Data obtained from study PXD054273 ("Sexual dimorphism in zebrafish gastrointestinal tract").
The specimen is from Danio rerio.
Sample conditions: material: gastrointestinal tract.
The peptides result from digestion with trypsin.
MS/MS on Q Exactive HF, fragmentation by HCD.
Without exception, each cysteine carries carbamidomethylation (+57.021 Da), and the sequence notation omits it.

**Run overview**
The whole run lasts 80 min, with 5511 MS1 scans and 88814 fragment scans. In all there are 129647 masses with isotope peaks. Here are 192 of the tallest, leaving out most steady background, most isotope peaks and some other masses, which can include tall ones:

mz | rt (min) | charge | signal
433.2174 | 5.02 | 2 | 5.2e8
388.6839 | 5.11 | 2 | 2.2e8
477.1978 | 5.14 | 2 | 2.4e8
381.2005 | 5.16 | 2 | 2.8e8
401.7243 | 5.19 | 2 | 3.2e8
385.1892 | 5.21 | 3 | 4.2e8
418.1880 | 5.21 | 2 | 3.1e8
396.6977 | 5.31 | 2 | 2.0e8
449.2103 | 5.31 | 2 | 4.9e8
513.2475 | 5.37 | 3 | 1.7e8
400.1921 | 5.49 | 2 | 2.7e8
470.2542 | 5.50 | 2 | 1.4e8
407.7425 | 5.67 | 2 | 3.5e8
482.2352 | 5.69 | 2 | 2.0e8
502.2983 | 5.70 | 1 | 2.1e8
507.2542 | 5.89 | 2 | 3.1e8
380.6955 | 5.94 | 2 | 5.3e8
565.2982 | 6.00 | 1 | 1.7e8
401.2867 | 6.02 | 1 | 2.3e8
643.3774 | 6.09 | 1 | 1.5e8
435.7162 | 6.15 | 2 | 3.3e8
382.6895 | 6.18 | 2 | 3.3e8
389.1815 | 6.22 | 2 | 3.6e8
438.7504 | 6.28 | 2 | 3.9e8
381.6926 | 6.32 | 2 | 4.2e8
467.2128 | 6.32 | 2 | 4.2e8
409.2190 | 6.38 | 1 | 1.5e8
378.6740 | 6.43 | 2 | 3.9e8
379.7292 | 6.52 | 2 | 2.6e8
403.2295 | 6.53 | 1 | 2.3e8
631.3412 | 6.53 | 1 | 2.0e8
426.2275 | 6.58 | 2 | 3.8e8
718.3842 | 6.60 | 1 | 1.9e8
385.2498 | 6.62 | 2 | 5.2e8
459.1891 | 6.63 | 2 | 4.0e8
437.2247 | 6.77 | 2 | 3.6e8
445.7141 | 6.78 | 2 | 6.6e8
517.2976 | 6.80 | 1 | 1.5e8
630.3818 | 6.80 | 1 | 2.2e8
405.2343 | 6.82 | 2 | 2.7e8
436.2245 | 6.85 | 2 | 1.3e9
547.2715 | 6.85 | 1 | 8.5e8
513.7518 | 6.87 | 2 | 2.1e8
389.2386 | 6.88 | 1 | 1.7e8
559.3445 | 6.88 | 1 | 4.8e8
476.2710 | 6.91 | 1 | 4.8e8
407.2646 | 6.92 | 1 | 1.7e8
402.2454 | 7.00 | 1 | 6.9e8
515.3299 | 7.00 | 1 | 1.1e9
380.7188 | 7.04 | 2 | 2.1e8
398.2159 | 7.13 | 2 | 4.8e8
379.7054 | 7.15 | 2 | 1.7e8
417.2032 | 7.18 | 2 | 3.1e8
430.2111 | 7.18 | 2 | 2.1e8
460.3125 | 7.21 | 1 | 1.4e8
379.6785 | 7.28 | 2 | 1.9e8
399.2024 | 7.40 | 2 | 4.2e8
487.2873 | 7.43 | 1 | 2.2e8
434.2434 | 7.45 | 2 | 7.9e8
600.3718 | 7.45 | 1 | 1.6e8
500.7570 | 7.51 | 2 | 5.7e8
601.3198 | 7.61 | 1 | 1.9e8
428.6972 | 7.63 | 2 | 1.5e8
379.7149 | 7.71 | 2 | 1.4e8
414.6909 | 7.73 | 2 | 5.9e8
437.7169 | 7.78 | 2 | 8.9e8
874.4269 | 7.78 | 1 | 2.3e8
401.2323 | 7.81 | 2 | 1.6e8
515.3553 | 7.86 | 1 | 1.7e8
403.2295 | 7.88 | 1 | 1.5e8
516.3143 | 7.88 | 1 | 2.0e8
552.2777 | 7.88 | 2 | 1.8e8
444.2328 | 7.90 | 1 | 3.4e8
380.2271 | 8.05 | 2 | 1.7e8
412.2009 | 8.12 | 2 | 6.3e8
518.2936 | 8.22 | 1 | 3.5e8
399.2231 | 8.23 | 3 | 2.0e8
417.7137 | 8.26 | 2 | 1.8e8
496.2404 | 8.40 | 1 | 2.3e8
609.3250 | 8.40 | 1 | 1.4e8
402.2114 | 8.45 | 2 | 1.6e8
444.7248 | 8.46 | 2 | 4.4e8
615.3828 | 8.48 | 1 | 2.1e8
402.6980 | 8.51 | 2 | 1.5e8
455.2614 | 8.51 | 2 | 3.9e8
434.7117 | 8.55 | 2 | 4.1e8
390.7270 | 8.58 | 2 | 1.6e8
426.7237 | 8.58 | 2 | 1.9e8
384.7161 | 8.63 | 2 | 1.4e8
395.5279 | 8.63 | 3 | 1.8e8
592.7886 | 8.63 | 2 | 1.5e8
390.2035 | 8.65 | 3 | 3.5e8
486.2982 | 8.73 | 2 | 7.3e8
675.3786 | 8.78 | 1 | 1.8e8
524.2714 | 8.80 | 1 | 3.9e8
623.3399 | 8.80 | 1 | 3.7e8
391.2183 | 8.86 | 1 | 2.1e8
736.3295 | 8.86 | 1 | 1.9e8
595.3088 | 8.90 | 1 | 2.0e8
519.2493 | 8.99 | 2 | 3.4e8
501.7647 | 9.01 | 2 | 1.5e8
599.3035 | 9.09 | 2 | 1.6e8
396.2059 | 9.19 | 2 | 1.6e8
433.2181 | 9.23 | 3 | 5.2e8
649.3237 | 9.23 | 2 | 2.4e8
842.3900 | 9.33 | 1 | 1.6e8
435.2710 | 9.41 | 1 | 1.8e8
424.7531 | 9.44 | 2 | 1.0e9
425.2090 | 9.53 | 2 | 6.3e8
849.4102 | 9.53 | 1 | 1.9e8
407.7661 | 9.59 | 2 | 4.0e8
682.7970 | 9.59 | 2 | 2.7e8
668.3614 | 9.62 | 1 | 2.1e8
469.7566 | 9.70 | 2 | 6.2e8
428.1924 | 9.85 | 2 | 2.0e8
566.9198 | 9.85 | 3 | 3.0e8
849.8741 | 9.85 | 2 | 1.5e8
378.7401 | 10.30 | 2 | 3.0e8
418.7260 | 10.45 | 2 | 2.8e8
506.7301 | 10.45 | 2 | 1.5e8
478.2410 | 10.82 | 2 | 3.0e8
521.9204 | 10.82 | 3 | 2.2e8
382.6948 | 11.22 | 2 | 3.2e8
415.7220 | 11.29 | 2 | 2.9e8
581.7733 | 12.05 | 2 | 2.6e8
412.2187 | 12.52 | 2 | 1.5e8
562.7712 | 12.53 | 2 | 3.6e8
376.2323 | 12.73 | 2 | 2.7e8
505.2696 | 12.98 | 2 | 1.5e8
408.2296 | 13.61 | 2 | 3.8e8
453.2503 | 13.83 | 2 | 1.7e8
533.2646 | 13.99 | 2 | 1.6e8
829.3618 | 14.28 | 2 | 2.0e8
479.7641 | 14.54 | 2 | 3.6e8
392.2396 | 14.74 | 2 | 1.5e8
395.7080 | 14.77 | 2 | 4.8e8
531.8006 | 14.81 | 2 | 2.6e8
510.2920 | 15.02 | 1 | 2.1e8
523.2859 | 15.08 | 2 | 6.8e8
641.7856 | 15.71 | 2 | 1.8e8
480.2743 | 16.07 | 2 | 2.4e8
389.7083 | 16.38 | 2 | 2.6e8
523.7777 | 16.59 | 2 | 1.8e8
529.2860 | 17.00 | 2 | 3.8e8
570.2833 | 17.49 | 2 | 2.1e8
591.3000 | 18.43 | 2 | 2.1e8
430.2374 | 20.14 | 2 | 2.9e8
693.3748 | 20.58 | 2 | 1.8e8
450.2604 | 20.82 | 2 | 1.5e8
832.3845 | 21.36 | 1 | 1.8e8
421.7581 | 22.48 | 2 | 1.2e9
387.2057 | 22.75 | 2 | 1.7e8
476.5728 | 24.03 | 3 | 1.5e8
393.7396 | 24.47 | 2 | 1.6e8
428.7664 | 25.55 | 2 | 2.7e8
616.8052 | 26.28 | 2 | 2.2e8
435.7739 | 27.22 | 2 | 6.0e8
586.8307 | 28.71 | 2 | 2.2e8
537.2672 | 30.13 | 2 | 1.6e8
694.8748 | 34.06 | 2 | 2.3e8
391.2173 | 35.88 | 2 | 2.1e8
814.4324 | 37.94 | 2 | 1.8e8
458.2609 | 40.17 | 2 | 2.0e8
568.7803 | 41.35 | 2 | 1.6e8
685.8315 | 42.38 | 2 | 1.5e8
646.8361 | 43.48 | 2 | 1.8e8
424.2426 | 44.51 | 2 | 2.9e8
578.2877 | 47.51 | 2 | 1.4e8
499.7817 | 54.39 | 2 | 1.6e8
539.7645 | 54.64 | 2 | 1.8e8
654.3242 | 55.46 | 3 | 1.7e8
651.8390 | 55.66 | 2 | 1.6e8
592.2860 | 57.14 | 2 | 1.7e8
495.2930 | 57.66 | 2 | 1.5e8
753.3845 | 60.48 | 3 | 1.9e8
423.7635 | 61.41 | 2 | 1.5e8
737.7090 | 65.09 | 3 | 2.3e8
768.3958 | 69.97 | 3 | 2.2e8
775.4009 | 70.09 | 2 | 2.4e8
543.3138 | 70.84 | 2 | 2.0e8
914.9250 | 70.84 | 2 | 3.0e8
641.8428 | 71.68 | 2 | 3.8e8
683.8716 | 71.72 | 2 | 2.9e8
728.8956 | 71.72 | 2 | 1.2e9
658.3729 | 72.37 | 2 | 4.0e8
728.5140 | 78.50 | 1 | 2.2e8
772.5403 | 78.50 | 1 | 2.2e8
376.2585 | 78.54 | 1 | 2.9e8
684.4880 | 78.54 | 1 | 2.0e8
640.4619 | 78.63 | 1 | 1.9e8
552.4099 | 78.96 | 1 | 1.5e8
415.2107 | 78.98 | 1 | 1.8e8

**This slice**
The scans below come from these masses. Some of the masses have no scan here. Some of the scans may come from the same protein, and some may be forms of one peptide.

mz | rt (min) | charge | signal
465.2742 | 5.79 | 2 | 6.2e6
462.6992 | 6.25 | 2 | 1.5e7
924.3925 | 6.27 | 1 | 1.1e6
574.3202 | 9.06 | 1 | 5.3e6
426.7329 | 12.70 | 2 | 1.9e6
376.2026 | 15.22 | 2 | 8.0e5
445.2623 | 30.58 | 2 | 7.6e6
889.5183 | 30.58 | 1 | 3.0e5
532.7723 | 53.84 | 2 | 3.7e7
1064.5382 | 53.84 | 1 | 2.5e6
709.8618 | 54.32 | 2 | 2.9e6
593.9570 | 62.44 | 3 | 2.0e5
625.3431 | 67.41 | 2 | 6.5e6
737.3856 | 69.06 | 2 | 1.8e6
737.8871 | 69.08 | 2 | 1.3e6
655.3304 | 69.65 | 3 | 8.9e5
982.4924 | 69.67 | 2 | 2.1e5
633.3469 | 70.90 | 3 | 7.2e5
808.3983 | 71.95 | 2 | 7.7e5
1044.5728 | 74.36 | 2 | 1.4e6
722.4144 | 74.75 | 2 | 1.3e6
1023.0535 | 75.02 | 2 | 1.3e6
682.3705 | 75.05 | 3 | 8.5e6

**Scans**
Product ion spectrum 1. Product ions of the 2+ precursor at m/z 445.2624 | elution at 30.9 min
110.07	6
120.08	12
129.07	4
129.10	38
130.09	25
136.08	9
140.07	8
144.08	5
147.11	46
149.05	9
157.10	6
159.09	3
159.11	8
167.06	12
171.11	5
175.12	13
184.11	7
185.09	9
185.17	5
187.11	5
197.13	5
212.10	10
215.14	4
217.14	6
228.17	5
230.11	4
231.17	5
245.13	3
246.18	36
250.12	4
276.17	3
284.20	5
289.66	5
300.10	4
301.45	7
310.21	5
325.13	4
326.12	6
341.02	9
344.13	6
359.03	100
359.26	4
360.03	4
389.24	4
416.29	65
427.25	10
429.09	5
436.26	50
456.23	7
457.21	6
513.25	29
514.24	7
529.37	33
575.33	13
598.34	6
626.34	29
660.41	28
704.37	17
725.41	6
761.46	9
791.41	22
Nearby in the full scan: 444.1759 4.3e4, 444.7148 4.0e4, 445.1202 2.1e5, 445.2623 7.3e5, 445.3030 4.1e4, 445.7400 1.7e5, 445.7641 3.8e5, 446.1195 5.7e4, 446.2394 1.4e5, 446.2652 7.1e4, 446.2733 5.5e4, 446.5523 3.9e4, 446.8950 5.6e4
Call: QTMIGIVK, high
Fragment matches: 129.10 -> y1-H2O; 130.09 -> y1-NH3; 147.11 -> y1; 171.11 -> int IG; 212.10 -> b2-H2O; 217.14 -> int MI-CO; 228.17 -> y2-H2O; 230.11 -> b2; 245.13 -> int MI; 246.18 -> y2; 284.20 -> int IGI; 344.13 -> b3-NH3; 359.26 -> y3; 416.29 -> y4; 436.26 -> prec-H2O++; 456.23 -> b4-H2O; 457.21 -> b4-NH3; 513.25 -> b5-H2O; 514.24 -> b5-NH3; 529.37 -> y5; 626.34 -> b6-H2O; 660.41 -> y6; 725.41 -> b7-H2O; 761.46 -> y7

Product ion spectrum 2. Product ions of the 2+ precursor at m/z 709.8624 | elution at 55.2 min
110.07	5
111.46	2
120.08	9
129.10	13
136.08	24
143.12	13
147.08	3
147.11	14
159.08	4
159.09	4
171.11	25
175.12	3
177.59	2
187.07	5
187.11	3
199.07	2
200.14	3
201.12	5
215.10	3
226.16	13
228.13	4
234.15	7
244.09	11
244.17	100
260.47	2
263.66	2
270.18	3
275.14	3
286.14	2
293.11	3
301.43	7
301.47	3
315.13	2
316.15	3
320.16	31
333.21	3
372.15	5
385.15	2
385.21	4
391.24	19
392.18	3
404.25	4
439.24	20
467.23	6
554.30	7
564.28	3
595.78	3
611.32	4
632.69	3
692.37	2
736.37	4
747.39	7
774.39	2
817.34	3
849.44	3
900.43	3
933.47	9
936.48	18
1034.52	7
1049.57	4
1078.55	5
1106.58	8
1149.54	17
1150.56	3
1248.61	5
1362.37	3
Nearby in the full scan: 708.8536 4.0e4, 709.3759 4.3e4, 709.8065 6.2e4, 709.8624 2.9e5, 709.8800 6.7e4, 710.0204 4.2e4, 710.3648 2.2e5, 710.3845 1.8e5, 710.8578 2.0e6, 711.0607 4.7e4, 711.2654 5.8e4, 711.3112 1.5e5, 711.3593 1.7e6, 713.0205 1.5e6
Call: VAVDTWEDVAVSK, high
Fragment matches: 129.10 -> y1-H2O; 143.12 -> a2; 147.11 -> y1; 159.09 -> Imm-W; 171.11 -> b2; 234.15 -> y2; 270.18 -> b3; 286.14 -> int AVD; 316.15 -> int VDT; 333.21 -> y3; 385.21 -> b4; 404.25 -> y4; 747.39 -> y7; 933.47 -> y8; 1034.52 -> y9; 1149.54 -> y10; 1248.61 -> y11

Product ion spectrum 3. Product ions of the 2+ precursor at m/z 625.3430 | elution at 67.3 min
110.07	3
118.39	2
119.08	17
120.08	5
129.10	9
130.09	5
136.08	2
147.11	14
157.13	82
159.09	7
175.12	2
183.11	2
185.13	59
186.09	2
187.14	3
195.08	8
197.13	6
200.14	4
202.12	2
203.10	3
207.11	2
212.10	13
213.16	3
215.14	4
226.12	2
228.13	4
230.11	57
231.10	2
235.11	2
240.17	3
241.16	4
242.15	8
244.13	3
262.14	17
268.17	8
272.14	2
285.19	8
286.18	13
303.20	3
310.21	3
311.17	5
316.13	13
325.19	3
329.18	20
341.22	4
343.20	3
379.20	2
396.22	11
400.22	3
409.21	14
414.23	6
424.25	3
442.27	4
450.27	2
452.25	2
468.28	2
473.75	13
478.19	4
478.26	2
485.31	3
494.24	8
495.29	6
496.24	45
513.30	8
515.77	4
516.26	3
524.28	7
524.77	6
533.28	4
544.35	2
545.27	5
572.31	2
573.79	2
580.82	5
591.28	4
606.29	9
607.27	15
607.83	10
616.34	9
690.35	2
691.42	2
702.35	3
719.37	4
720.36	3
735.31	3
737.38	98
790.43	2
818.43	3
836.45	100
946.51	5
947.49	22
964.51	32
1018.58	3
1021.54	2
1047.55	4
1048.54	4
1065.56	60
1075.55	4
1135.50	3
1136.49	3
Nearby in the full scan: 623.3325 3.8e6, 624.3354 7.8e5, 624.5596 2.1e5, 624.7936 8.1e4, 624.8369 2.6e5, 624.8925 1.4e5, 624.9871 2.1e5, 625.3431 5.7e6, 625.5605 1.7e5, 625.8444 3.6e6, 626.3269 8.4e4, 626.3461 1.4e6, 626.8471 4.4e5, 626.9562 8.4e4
Call: ALTQVLQSFDK, high
Fragment matches: 120.08 -> Imm-F; 129.10 -> y1-H2O; 130.09 -> y1-NH3; 147.11 -> y1; 157.13 -> a2; 185.13 -> b2; 187.14 -> int LT-CO; 197.13 -> int LT-H2O; 200.14 -> int QV-CO; 202.12 -> int TQ-CO; 207.11 -> int SF-CO; 212.10 -> int TQ-H2O; 213.16 -> int VL; 215.14 -> int LT; 228.13 -> int QV; 230.11 -> int TQ; 235.11 -> int SF; 242.15 -> int LQ; 244.13 -> y2-H2O; 262.14 -> y2; 268.17 -> b3-H2O; 286.18 -> b3; 311.17 -> int TQV-H2O; 325.19 -> int LTQ-H2O; 329.18 -> int TQV; 341.22 -> int QVL; 343.20 -> int LTQ; 396.22 -> b4-H2O; 409.21 -> y3; 442.27 -> int LTQV; 473.75 -> y8-H2O++; 485.31 -> a5; 495.29 -> b5-H2O; 496.24 -> y4; 513.30 -> b5; 524.28 -> y9-H2O++; 524.77 -> y9-NH3++; 533.28 -> y9++; 580.82 -> y10-H2O++; 606.29 -> y5-H2O; 607.27 -> y5-NH3; 616.34 -> prec-H2O++; 719.37 -> y6-H2O; 720.36 -> y6-NH3; 737.38 -> y6; 836.45 -> y7; 946.51 -> y8-H2O; 947.49 -> y8-NH3; 964.51 -> y8; 1047.55 -> y9-H2O; 1048.54 -> y9-NH3; 1065.56 -> y9

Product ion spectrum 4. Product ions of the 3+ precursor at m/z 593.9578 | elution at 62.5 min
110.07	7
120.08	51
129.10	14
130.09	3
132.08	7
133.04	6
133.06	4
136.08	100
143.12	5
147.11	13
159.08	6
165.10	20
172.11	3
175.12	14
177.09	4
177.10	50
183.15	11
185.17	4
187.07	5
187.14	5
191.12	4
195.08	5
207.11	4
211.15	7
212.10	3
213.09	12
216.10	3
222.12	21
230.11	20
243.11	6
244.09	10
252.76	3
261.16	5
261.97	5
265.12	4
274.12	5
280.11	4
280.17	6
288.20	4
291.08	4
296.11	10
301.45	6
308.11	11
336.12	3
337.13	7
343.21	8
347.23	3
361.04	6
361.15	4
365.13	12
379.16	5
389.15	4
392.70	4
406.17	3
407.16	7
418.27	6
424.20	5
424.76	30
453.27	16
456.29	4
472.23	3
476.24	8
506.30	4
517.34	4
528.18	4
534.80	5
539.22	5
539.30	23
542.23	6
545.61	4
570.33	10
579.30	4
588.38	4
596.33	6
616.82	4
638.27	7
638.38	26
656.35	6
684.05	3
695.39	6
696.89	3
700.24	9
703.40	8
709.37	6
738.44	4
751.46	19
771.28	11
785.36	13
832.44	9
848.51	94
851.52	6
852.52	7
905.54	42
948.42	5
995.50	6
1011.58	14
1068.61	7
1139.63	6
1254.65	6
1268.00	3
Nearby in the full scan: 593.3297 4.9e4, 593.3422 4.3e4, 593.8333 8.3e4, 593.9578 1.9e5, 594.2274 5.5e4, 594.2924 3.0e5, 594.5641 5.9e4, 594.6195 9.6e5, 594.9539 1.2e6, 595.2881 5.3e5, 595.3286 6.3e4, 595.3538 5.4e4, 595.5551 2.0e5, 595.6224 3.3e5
Call: AGSHGEVFYEDAVASLK, high
Fragment matches: 110.07 -> Imm-H; 120.08 -> Imm-F; 129.10 -> y1-H2O; 130.09 -> y1-NH3; 136.08 -> Imm-Y; 147.11 -> y1; 216.10 -> b3; 347.23 -> y3; 418.27 -> y4; 517.34 -> y5; 539.22 -> b6; 588.38 -> y6; 703.40 -> y7; 785.36 -> b8; 832.44 -> y8; 948.42 -> b9; 995.50 -> y9

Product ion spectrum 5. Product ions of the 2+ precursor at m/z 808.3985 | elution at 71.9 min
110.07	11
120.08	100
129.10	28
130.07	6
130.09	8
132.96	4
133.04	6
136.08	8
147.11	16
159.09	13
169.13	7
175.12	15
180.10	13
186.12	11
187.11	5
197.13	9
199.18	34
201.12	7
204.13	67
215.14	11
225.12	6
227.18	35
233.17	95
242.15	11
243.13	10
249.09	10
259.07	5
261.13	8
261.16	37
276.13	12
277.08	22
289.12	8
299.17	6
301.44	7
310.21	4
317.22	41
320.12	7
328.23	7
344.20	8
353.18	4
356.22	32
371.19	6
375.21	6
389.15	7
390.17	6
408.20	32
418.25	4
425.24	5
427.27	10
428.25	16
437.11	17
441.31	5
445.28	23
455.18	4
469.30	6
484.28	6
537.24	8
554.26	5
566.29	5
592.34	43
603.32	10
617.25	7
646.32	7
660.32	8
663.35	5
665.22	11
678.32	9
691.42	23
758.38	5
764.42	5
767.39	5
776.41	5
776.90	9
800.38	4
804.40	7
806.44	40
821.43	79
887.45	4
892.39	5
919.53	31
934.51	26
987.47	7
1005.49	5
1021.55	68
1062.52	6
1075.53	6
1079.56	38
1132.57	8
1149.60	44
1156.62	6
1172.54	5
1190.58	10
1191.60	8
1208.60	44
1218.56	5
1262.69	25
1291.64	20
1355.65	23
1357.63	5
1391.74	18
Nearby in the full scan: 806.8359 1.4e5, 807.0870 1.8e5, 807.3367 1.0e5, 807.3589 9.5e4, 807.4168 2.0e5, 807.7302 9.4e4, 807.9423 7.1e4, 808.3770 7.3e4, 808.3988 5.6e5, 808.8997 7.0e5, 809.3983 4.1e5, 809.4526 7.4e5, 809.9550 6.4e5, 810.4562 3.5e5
Call: FIM(+15.99)ECLDVFQIGK, high
Fragment matches: 120.08 -> Imm-F; 129.10 -> y1-H2O; 130.09 -> y1-NH3; 133.04 -> Imm-C(cam); 147.11 -> y1; 186.12 -> y2-H2O; 187.11 -> y2-NH3; 204.13 -> y2; 233.17 -> a2; 242.15 -> int QI; 249.09 -> int M(+15.99)E-CO; 259.07 -> int M(+15.99)E-H2O; 261.13 -> int IM(+15.99); 261.16 -> b2; 276.13 -> int FQ; 277.08 -> int M(+15.99)E; 299.17 -> int QIG; 317.22 -> y3; 344.20 -> b3-CH4SO; 375.21 -> int VFQ; 389.15 -> int CLD; 390.17 -> int IM(+15.99)E; 408.20 -> b3; 427.27 -> y4-H2O; 428.25 -> y4-NH3; 437.11 -> int M(+15.99)EC; 445.28 -> y4; 537.24 -> b4; 592.34 -> y5; 646.32 -> y11-CH4SO++; 678.32 -> y11++; 691.42 -> y6; 806.44 -> y7; 919.53 -> y8; 1062.52 -> y9-NH3; 1079.56 -> y9; 1190.58 -> y10-H2O; 1208.60 -> y10; 1291.64 -> y11-CH4SO; 1355.65 -> y11

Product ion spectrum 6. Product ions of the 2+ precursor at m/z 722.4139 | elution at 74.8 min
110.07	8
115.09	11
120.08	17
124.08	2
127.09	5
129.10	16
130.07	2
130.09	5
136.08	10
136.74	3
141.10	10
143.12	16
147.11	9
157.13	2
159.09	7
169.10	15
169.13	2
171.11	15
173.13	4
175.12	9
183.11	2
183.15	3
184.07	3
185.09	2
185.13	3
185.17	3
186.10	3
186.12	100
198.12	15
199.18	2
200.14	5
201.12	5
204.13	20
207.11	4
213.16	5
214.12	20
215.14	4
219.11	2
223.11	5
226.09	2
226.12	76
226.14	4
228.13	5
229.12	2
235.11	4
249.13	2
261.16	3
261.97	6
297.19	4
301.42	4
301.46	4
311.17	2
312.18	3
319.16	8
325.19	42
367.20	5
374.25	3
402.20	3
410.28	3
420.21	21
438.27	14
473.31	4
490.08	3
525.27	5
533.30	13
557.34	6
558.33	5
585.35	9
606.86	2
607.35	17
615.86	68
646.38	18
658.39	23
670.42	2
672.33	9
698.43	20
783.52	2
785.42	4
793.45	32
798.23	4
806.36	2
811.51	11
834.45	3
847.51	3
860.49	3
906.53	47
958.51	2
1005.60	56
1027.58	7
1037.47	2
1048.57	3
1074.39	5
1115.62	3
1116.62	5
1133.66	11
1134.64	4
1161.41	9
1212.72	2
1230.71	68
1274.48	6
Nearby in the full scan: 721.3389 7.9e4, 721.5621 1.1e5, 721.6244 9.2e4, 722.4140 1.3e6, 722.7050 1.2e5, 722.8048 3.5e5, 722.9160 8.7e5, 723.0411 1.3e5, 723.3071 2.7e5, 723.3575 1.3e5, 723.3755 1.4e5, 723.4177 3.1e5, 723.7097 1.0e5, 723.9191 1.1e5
Call: NVPQVLFLITDGK, high
Fragment matches: 120.08 -> Imm-F; 129.10 -> y1-H2O; 130.09 -> y1-NH3; 147.11 -> y1; 185.17 -> int VL-CO; 186.12 -> a2; 198.12 -> int PQ-CO; 200.14 -> int QV-CO; 204.13 -> y2; 213.16 -> int VL; 214.12 -> b2; 215.14 -> int IT; 226.12 -> int PQ; 228.13 -> int QV; 261.16 -> int LF; 311.17 -> b3; 319.16 -> y3; 325.19 -> int VPQ; 374.25 -> int LFL; 402.20 -> y4-H2O; 420.21 -> y4; 438.27 -> int PQVL; 473.31 -> int VLFL; 533.30 -> y5; 558.33 -> y10-H2O++; 606.86 -> y11-H2O++; 607.35 -> y11-NH3++; 615.86 -> y11++; 646.38 -> y6; 698.43 -> int PQVLFL; 793.45 -> y7; 906.53 -> y8; 1005.60 -> y9; 1133.66 -> y10; 1230.71 -> y11

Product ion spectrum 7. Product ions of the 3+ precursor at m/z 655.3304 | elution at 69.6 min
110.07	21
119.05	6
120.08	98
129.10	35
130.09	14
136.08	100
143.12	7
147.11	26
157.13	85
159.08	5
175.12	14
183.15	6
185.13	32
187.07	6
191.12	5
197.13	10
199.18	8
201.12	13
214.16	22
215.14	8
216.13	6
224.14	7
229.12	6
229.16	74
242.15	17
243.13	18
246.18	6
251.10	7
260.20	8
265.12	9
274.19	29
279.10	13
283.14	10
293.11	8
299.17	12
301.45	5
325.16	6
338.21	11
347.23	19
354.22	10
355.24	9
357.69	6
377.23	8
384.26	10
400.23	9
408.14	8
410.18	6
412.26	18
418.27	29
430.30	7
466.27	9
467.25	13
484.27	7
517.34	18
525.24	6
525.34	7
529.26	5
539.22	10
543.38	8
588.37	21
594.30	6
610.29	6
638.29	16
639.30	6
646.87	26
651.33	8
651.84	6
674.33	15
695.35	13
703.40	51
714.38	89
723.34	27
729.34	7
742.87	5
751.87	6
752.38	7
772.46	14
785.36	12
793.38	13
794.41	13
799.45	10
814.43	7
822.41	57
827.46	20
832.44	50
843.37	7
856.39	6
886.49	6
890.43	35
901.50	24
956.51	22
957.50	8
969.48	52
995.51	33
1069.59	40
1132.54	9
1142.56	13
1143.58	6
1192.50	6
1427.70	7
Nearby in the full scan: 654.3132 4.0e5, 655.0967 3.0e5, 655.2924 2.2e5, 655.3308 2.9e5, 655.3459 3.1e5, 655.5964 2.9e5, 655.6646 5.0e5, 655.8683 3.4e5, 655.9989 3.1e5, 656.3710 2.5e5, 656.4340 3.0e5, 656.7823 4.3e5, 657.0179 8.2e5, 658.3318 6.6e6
Against scan 4, this peptide measures about 184.12 Da heavier. Shared peaks include scan 4's y1, y3, y4, y5, y6, y7, y8 and y9. Shifted by that mass: that scan's b6 to 723.34 (b8 here), b8 to 969.48 (b10 here), b9 to 1132.54 (b11 here).
Call: AIAGSHGEVFYEDAVASLK, high
Fragment matches: 110.07 -> Imm-H; 120.08 -> Imm-F; 129.10 -> y1-H2O; 130.09 -> y1-NH3; 136.08 -> Imm-Y; 147.11 -> y1; 157.13 -> a2; 159.08 -> int AS; 185.13 -> b2; 187.07 -> int GE; 201.12 -> y4-NH3++; 229.12 -> int EV; 242.15 -> int IAG; 260.20 -> y2; 265.12 -> int YE-CO; 293.11 -> int YE; 347.23 -> y3; 408.14 -> int YED; 418.27 -> y4; 517.34 -> y5; 588.37 -> y6; 594.30 -> b7; 695.35 -> a8; 703.40 -> y7; 723.34 -> b8; 814.43 -> y8-H2O; 822.41 -> b9; 832.44 -> y8; 890.43 -> y17++; 969.48 -> b10; 995.51 -> y9; 1132.54 -> b11; 1142.56 -> y10; 1427.70 -> y13

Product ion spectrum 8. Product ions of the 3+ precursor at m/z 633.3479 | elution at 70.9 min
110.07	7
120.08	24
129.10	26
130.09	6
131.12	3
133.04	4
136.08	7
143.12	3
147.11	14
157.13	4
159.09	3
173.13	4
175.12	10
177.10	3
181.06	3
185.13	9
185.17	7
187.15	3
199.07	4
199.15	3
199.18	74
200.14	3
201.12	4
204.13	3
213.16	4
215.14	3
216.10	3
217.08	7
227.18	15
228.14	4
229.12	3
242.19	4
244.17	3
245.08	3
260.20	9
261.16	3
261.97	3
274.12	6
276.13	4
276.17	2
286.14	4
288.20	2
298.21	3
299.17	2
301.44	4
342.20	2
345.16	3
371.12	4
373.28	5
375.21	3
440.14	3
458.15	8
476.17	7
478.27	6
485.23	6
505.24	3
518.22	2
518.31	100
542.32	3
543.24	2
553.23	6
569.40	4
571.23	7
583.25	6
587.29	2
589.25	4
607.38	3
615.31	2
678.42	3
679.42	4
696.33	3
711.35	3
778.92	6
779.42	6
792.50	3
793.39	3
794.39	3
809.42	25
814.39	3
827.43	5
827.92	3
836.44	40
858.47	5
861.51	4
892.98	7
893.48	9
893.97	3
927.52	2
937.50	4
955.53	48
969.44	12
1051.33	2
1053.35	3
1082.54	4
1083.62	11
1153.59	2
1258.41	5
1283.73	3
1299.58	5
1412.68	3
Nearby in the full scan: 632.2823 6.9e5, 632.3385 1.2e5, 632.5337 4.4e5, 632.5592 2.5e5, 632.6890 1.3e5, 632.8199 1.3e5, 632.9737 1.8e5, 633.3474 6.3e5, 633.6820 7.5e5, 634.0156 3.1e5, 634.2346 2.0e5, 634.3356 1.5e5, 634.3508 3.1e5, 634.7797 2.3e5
Call: LIDGSESIKPPSWDILK, high
Fragment matches: 129.10 -> y1-H2O; 130.09 -> y1-NH3; 147.11 -> y1; 159.09 -> Imm-W; 187.15 -> y3++; 199.18 -> a2; 227.18 -> b2; 242.19 -> y2-H2O; 260.20 -> y2; 286.14 -> int IDG; 342.20 -> b3; 373.28 -> y3; 478.27 -> y8++; 542.32 -> y9++; 583.25 -> int PPSWD; 778.92 -> y14++; 779.42 -> y14++ M+1; 827.43 -> y15-H2O++; 827.92 -> y15-NH3++; 836.44 -> y15++; 858.47 -> y7; 892.98 -> y16++; 893.48 -> y16++ M+1; 955.53 -> y8; 1083.62 -> y9; 1283.73 -> y11

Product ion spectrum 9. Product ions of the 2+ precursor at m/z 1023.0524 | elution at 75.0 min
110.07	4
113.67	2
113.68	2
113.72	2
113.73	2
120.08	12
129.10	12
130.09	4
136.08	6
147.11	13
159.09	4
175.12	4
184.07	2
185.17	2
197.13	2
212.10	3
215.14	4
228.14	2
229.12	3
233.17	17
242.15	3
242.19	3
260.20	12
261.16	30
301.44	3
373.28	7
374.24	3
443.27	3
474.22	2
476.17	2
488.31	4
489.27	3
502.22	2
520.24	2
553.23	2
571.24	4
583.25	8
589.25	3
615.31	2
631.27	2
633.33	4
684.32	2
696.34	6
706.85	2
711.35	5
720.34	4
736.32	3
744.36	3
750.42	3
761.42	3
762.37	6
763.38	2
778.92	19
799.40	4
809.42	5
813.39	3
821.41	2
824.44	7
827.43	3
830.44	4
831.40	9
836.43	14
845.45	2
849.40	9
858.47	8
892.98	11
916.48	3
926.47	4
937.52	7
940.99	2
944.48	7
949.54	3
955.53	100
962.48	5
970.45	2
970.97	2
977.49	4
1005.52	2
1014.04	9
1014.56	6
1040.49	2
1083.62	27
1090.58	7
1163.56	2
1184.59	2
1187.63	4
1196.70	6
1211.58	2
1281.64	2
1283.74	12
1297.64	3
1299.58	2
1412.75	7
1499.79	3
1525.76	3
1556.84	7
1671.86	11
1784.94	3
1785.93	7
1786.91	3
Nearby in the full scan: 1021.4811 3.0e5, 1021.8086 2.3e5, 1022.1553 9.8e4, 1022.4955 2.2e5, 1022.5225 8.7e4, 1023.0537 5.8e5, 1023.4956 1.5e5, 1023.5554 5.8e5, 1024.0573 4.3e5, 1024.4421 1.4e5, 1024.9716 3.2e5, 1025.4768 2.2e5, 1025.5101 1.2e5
Against scan 8, the neutral mass is about 147.07 Da heavier. Recurring here: scan 8's y3, y7, y8, y9, y11, y14++, y15++ and y16++. Shifted by that mass: that scan's b2 to 374.24 (b3 here), b3 to 489.27 (b4 here).
Call: FLIDGSESIKPPSWDILK, high
Fragment matches: 120.08 -> Imm-F; 129.10 -> y1-H2O; 130.09 -> y1-NH3; 147.11 -> y1; 159.09 -> Imm-W; 229.12 -> int ID; 233.17 -> a2; 242.19 -> y2-H2O; 260.20 -> y2; 261.16 -> b2; 373.28 -> y3; 374.24 -> b3; 488.31 -> y4; 489.27 -> b4; 583.25 -> int PPSWD; 615.31 -> b6-H2O; 633.33 -> b6; 696.34 -> int PPSWDI; 744.36 -> b7-H2O; 750.42 -> y13++; 761.42 -> y6; 762.37 -> b7; 778.92 -> y14++; 827.43 -> y15-H2O++; 831.40 -> b8-H2O; 836.43 -> y15++; 849.40 -> b8; 858.47 -> y7; 892.98 -> y16++; 937.52 -> y8-H2O; 940.99 -> b17-H2O++; 944.48 -> b9-H2O; 955.53 -> y8; 962.48 -> b9; 1014.04 -> prec-H2O++; 1083.62 -> y9; 1090.58 -> b10; 1187.63 -> b11; 1196.70 -> y10; 1283.74 -> y11; 1556.84 -> y14; 1671.86 -> y15; 1784.94 -> y16

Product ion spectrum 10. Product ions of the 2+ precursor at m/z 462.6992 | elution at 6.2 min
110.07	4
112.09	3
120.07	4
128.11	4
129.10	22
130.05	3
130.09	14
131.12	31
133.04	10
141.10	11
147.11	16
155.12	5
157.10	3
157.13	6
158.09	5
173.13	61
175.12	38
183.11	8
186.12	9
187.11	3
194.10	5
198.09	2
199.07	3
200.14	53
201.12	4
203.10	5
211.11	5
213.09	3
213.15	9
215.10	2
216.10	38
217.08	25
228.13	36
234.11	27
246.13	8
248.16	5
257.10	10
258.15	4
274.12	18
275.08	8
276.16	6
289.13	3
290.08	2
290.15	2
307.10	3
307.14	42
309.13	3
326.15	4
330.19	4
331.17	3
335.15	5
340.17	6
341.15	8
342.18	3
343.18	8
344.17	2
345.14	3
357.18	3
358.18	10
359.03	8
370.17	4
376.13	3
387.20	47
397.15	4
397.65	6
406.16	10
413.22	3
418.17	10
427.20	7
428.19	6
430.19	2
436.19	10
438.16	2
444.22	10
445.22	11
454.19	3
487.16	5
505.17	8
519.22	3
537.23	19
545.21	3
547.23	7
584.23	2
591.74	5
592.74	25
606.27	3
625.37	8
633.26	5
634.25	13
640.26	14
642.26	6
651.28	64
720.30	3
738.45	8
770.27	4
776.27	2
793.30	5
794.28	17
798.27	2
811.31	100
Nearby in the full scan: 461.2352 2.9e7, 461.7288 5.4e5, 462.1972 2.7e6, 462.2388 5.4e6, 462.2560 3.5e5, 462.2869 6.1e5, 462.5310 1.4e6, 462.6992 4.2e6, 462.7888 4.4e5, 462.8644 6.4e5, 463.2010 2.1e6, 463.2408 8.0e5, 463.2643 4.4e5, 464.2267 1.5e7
Call: ICNTECK, high
Fragment matches: 129.10 -> y1-H2O; 130.09 -> y1-NH3; 133.04 -> Imm-C(cam); 147.11 -> y1; 246.13 -> a2; 274.12 -> b2; 289.13 -> y2-H2O; 307.14 -> y2; 345.14 -> int NTE; 376.13 -> int CNT; 397.15 -> y6-H2O++; 397.65 -> y6-NH3++; 406.16 -> y6++; 418.17 -> y3-H2O; 436.19 -> y3; 454.19 -> prec-NH3++; 505.17 -> int CNTE; 519.22 -> y4-H2O; 537.23 -> y4; 633.26 -> y5-H2O; 634.25 -> y5-NH3; 651.28 -> y5; 793.30 -> y6-H2O; 794.28 -> y6-NH3; 811.31 -> y6

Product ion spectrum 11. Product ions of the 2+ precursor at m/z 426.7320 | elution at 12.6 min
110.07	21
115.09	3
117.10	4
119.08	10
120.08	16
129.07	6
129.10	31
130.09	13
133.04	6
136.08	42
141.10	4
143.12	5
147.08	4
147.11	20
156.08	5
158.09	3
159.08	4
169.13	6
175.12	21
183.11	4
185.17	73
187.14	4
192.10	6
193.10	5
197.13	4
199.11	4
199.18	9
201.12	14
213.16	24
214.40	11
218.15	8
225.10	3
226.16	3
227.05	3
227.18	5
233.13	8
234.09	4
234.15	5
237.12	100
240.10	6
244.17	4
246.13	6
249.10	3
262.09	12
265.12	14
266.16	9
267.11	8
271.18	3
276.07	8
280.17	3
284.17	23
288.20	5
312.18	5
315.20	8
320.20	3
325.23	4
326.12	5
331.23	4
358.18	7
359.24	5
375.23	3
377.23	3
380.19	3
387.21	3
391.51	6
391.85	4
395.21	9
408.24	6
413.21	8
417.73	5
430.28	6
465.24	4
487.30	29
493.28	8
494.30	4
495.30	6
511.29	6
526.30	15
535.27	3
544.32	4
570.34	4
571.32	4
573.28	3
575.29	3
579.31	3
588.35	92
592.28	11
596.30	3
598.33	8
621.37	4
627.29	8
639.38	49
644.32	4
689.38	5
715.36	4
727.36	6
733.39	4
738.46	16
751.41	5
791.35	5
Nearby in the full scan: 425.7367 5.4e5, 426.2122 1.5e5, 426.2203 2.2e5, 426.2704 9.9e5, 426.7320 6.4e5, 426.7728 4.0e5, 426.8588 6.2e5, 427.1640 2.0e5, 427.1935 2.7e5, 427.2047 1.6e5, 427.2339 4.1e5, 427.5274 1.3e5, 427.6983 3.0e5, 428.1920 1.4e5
Call: TYTGAALR, high
Fragment matches: 136.08 -> Imm-Y; 158.09 -> y1-NH3; 175.12 -> y1; 237.12 -> a2; 265.12 -> b2; 271.18 -> y2-NH3; 288.20 -> y2; 359.24 -> y3; 417.73 -> prec-H2O++; 430.28 -> y4; 487.30 -> y5; 570.34 -> y6-H2O; 571.32 -> y6-NH3; 588.35 -> y6; 733.39 -> y7-H2O; 751.41 -> y7

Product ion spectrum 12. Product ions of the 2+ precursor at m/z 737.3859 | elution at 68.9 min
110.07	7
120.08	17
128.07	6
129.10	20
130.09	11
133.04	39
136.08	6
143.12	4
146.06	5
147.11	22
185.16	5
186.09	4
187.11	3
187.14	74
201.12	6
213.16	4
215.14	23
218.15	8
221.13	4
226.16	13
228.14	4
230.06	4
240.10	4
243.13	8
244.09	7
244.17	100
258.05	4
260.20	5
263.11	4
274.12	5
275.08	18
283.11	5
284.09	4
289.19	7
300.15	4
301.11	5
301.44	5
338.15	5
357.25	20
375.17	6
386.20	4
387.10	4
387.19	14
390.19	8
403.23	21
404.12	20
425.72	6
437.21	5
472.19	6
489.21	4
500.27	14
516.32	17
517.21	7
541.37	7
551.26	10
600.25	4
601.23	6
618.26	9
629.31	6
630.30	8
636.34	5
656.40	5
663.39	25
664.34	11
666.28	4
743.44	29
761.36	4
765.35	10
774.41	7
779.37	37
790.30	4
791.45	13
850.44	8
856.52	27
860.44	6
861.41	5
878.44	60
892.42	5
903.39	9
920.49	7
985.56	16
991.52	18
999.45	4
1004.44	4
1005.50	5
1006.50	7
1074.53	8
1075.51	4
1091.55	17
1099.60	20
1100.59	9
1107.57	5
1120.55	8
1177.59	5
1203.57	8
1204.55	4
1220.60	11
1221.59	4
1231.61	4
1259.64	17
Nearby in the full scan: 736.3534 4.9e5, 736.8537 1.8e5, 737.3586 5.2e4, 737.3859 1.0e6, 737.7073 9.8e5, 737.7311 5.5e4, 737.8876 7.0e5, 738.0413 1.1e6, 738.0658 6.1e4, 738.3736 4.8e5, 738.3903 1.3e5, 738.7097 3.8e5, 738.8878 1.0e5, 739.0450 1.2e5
Call: TLCNEISDAIIPK, high
Fragment matches: 129.10 -> y1-H2O; 130.09 -> y1-NH3; 133.04 -> Imm-C(cam); 147.11 -> y1; 187.14 -> a2; 215.14 -> b2; 226.16 -> y2-H2O; 244.17 -> y2; 357.25 -> y3; 375.17 -> b3; 387.19 -> int ISDA; 404.12 -> int CNE; 472.19 -> b4-NH3; 489.21 -> b4; 517.21 -> int LCNE; 541.37 -> y5; 600.25 -> b5-H2O; 601.23 -> b5-NH3; 618.26 -> b5; 656.40 -> y6; 743.44 -> y7; 856.52 -> y8; 985.56 -> y9; 1004.44 -> b9; 1099.60 -> y10; 1259.64 -> y11
Probable co-eluting peptide: LGEHNIDVLEGNEQFINAAK, charge 3, m/z 737.70; its peaks: 218.15 -> y2; 289.19 -> y3; 300.15 -> b3; 403.23 -> y4; 437.21 -> b4; 516.32 -> y5; 551.26 -> b5; 663.39 -> y6; 664.34 -> b6; 779.37 -> b7; 791.45 -> y7; 878.44 -> b8; 920.49 -> y8; 1091.55 -> y10; 1177.59 -> b11; 1220.60 -> y11

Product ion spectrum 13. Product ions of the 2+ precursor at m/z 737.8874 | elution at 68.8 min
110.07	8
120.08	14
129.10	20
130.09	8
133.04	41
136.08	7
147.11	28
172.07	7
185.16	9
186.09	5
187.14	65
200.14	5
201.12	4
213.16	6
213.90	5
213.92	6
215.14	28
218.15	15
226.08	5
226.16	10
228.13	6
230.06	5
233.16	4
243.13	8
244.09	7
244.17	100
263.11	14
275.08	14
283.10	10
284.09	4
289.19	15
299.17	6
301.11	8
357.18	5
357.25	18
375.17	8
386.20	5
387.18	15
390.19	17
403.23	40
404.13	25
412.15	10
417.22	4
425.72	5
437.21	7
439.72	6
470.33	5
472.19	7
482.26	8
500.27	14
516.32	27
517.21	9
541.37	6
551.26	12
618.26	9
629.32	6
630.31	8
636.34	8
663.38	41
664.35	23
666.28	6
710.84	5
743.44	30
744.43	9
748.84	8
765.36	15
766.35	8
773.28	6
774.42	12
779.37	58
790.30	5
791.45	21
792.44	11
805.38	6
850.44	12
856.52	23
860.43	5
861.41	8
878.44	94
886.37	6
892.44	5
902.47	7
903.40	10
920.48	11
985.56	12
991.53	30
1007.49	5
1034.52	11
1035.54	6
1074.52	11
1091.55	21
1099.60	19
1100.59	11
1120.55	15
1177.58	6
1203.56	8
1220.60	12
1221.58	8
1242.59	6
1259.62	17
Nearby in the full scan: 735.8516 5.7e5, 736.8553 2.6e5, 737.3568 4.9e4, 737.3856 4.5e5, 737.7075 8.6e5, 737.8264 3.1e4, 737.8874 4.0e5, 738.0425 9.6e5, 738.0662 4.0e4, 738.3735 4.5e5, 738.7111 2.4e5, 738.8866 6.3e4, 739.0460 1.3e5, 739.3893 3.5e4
Call: TLCNEISDAIIPK with an M+1 precursor, high
Fragment matches: 129.10 -> y1-H2O; 130.09 -> y1-NH3; 133.04 -> Imm-C(cam); 147.11 -> y1; 187.14 -> a2; 215.14 -> b2; 226.16 -> y2-H2O; 244.17 -> y2; 357.18 -> int NEI; 357.25 -> y3; 375.17 -> b3; 404.13 -> int CNE; 470.33 -> y4; 472.19 -> b4-NH3; 517.21 -> int LCNE; 541.37 -> y5; 618.26 -> b5; 630.31 -> y11++; 743.44 -> y7; 856.52 -> y8; 985.56 -> y9; 1099.60 -> y10; 1242.59 -> y11-NH3; 1259.62 -> y11

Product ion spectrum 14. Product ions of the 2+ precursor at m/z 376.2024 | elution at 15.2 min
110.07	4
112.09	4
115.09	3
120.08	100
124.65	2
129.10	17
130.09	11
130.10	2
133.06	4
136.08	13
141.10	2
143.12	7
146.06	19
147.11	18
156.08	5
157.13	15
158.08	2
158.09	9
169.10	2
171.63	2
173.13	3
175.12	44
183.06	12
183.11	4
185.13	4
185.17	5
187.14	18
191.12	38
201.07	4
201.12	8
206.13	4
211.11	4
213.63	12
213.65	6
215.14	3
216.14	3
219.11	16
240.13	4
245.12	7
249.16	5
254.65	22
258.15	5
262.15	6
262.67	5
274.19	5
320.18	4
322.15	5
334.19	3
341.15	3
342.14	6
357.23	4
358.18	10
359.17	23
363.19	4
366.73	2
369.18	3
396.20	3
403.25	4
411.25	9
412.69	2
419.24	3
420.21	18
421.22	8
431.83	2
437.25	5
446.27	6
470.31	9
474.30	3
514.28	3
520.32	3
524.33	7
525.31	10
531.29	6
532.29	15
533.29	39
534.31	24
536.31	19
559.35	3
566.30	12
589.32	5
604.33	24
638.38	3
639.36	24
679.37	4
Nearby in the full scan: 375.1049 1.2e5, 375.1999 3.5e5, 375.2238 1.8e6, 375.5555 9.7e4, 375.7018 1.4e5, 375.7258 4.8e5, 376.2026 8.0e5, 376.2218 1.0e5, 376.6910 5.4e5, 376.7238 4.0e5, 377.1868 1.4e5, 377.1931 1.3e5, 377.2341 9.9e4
Call: FAIGSEK, fairly high
Fragment matches: 120.08 -> Imm-F; 129.10 -> y1-H2O; 130.09 -> y1-NH3; 147.11 -> y1; 191.12 -> a2; 219.11 -> b2; 363.19 -> y3; 420.21 -> y4; 533.29 -> y5; 604.33 -> y6

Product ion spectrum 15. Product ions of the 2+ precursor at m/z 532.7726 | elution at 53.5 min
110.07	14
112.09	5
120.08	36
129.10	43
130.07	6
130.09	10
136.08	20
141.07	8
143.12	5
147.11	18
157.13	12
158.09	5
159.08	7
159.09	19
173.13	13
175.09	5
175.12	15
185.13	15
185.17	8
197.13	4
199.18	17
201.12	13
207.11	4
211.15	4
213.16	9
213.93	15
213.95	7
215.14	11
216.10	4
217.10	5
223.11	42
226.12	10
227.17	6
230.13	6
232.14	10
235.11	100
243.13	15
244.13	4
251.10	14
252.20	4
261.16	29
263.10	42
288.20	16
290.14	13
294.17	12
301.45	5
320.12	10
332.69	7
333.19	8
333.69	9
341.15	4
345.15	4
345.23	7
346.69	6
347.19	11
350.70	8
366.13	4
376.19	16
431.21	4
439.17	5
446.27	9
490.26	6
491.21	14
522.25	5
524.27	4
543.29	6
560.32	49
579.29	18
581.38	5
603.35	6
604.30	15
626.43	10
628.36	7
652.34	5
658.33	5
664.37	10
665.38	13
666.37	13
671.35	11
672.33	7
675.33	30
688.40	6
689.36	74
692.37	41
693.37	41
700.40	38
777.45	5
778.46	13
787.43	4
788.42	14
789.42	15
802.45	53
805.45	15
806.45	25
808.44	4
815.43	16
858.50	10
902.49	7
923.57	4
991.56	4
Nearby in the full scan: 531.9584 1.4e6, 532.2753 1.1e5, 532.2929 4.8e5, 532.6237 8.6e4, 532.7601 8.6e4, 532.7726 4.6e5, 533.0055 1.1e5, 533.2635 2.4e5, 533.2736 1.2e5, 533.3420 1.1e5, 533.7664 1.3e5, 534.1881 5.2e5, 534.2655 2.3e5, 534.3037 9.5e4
Call: DFLENTIGR, high
Fragment matches: 112.09 -> Imm-R-NH3; 120.08 -> Imm-F; 158.09 -> y1-NH3; 175.12 -> y1; 232.14 -> y2; 235.11 -> a2; 263.10 -> b2; 345.23 -> y3; 376.19 -> b3; 446.27 -> y4; 543.29 -> y5-NH3; 560.32 -> y5; 671.35 -> y6-H2O; 672.33 -> y6-NH3; 689.36 -> y6; 802.45 -> y7
Probable co-eluting peptide: RHPMGLIIALDDNK, charge 3, m/z 531.62; its peaks: 147.11 -> y1; 261.16 -> y2; 294.17 -> b2; 491.21 -> y4; 579.29 -> b5; 604.30 -> y5; 675.33 -> y6; 692.37 -> b6; 788.42 -> y7; 805.45 -> b7

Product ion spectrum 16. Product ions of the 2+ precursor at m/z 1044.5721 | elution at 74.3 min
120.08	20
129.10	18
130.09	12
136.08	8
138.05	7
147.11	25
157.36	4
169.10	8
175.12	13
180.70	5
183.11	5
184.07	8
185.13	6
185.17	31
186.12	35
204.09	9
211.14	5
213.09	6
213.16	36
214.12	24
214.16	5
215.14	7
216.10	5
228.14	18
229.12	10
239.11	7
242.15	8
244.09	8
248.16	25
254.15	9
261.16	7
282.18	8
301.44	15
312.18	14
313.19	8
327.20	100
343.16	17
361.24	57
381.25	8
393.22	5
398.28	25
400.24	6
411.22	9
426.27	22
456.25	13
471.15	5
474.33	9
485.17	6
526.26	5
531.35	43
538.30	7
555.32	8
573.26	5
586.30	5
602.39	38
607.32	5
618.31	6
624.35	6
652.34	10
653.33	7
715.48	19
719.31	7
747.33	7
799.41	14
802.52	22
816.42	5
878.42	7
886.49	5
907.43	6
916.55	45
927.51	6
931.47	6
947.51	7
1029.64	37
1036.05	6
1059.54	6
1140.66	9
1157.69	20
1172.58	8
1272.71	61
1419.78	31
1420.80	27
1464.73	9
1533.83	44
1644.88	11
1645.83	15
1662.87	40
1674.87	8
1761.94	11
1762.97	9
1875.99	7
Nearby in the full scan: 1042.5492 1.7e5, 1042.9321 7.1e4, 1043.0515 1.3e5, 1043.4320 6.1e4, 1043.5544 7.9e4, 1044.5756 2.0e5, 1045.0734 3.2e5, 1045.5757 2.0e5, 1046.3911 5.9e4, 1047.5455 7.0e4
Call: VLNVENFDQLNSLAGILTK, high
Fragment matches: 120.08 -> Imm-F; 129.10 -> y1-H2O; 130.09 -> y1-NH3; 147.11 -> y1; 185.13 -> int LA; 185.17 -> a2; 186.12 -> int NV-CO; 213.16 -> b2; 214.12 -> int NV; 215.14 -> int LT; 216.10 -> int EN-CO; 228.14 -> int LN; 229.12 -> int VE; 242.15 -> int QL; 244.09 -> int EN; 248.16 -> y2; 327.20 -> b3; 343.16 -> int NVE; 361.24 -> y3; 398.28 -> a4; 426.27 -> b4; 474.33 -> y4; 531.35 -> y5; 555.32 -> b5; 602.39 -> y6; 652.34 -> b6-NH3; 715.48 -> y7; 799.41 -> b7-NH3; 802.52 -> y8; 816.42 -> b7; 916.55 -> y9; 931.47 -> b8; 1029.64 -> y10; 1036.05 -> prec-NH3++; 1140.66 -> y11-NH3; 1157.69 -> y11; 1172.58 -> b10; 1272.71 -> y12; 1419.78 -> y13; 1533.83 -> y14; 1644.88 -> y15-H2O; 1645.83 -> y15-NH3; 1662.87 -> y15; 1761.94 -> y16; 1875.99 -> y17

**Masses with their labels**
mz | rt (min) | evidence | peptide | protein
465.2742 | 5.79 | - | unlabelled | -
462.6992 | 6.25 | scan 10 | ICNTECK | Collagen alpha-6(VI) chain isoform X1 (A0AC58H351)
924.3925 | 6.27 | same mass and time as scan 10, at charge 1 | ICNTECK | Collagen alpha-6(VI) chain isoform X1 (A0AC58H351)
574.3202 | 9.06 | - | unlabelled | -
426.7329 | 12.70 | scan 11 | TYTGAALR | Collagen alpha-6(VI) chain isoform X1 (A0AC58H351)
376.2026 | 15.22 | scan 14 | FAIGSEK | Collagen alpha-6(VI) chain isoform X1 (A0AC58H351)
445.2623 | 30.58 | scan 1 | QTMIGIVK | Collagen alpha-6(VI) chain isoform X1 (A0AC58H351)
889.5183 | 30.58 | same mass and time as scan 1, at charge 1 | QTMIGIVK | Collagen alpha-6(VI) chain isoform X1 (A0AC58H351)
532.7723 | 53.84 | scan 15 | DFLENTIGR | Collagen alpha-6(VI) chain isoform X1 (A0AC58H351)
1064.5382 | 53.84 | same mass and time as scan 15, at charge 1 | DFLENTIGR | Collagen alpha-6(VI) chain isoform X1 (A0AC58H351)
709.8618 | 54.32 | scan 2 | VAVDTWEDVAVSK | Collagen alpha-6(VI) chain isoform X1 (A0AC58H351)
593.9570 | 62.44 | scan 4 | AGSHGEVFYEDAVASLK | Collagen alpha-6(VI) chain isoform X1 (A0AC58H351)
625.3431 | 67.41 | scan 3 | ALTQVLQSFDK | Collagen alpha-6(VI) chain isoform X1 (A0AC58H351)
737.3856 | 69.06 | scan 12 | TLCNEISDAIIPK | Collagen alpha-6(VI) chain isoform X1 (A0AC58H351)
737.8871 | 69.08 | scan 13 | TLCNEISDAIIPK with an M+1 precursor | Collagen alpha-6(VI) chain isoform X1 (A0AC58H351)
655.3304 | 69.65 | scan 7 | AIAGSHGEVFYEDAVASLK | Collagen alpha-6(VI) chain isoform X1 (A0AC58H351)
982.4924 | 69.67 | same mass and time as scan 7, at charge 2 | AIAGSHGEVFYEDAVASLK | Collagen alpha-6(VI) chain isoform X1 (A0AC58H351)
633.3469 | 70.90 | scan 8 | LIDGSESIKPPSWDILK | Collagen alpha-6(VI) chain isoform X1 (A0AC58H351)
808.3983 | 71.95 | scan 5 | FIM(+15.99)ECLDVFQIGK | Collagen alpha-6(VI) chain isoform X1 (A0AC58H351)
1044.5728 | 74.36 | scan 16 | VLNVENFDQLNSLAGILTK | Collagen alpha-6(VI) chain isoform X1 (A0AC58H351)
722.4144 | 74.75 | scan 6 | NVPQVLFLITDGK | Collagen alpha-6(VI) chain isoform X1 (A0AC58H351)
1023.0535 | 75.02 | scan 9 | FLIDGSESIKPPSWDILK | Collagen alpha-6(VI) chain isoform X1 (A0AC58H351)
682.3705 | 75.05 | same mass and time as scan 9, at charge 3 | FLIDGSESIKPPSWDILK | Collagen alpha-6(VI) chain isoform X1 (A0AC58H351)

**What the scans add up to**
- Scans 1, 2, 3, 4, 5, 6, 7, 8, 9, 10, 11, 12, 13, 14, 15 and 16: 15 peptides of Collagen alpha-6(VI) chain isoform X1 (LOC100535278, A0AC58H351). These scans cover residues 599-611, 641-649, 697-704, 778-809, 848-860, 1046-1052, 1098-1108, 1161-1179, 1189-1195, 1302-1314 and 1395-1420 of its 2774 residues.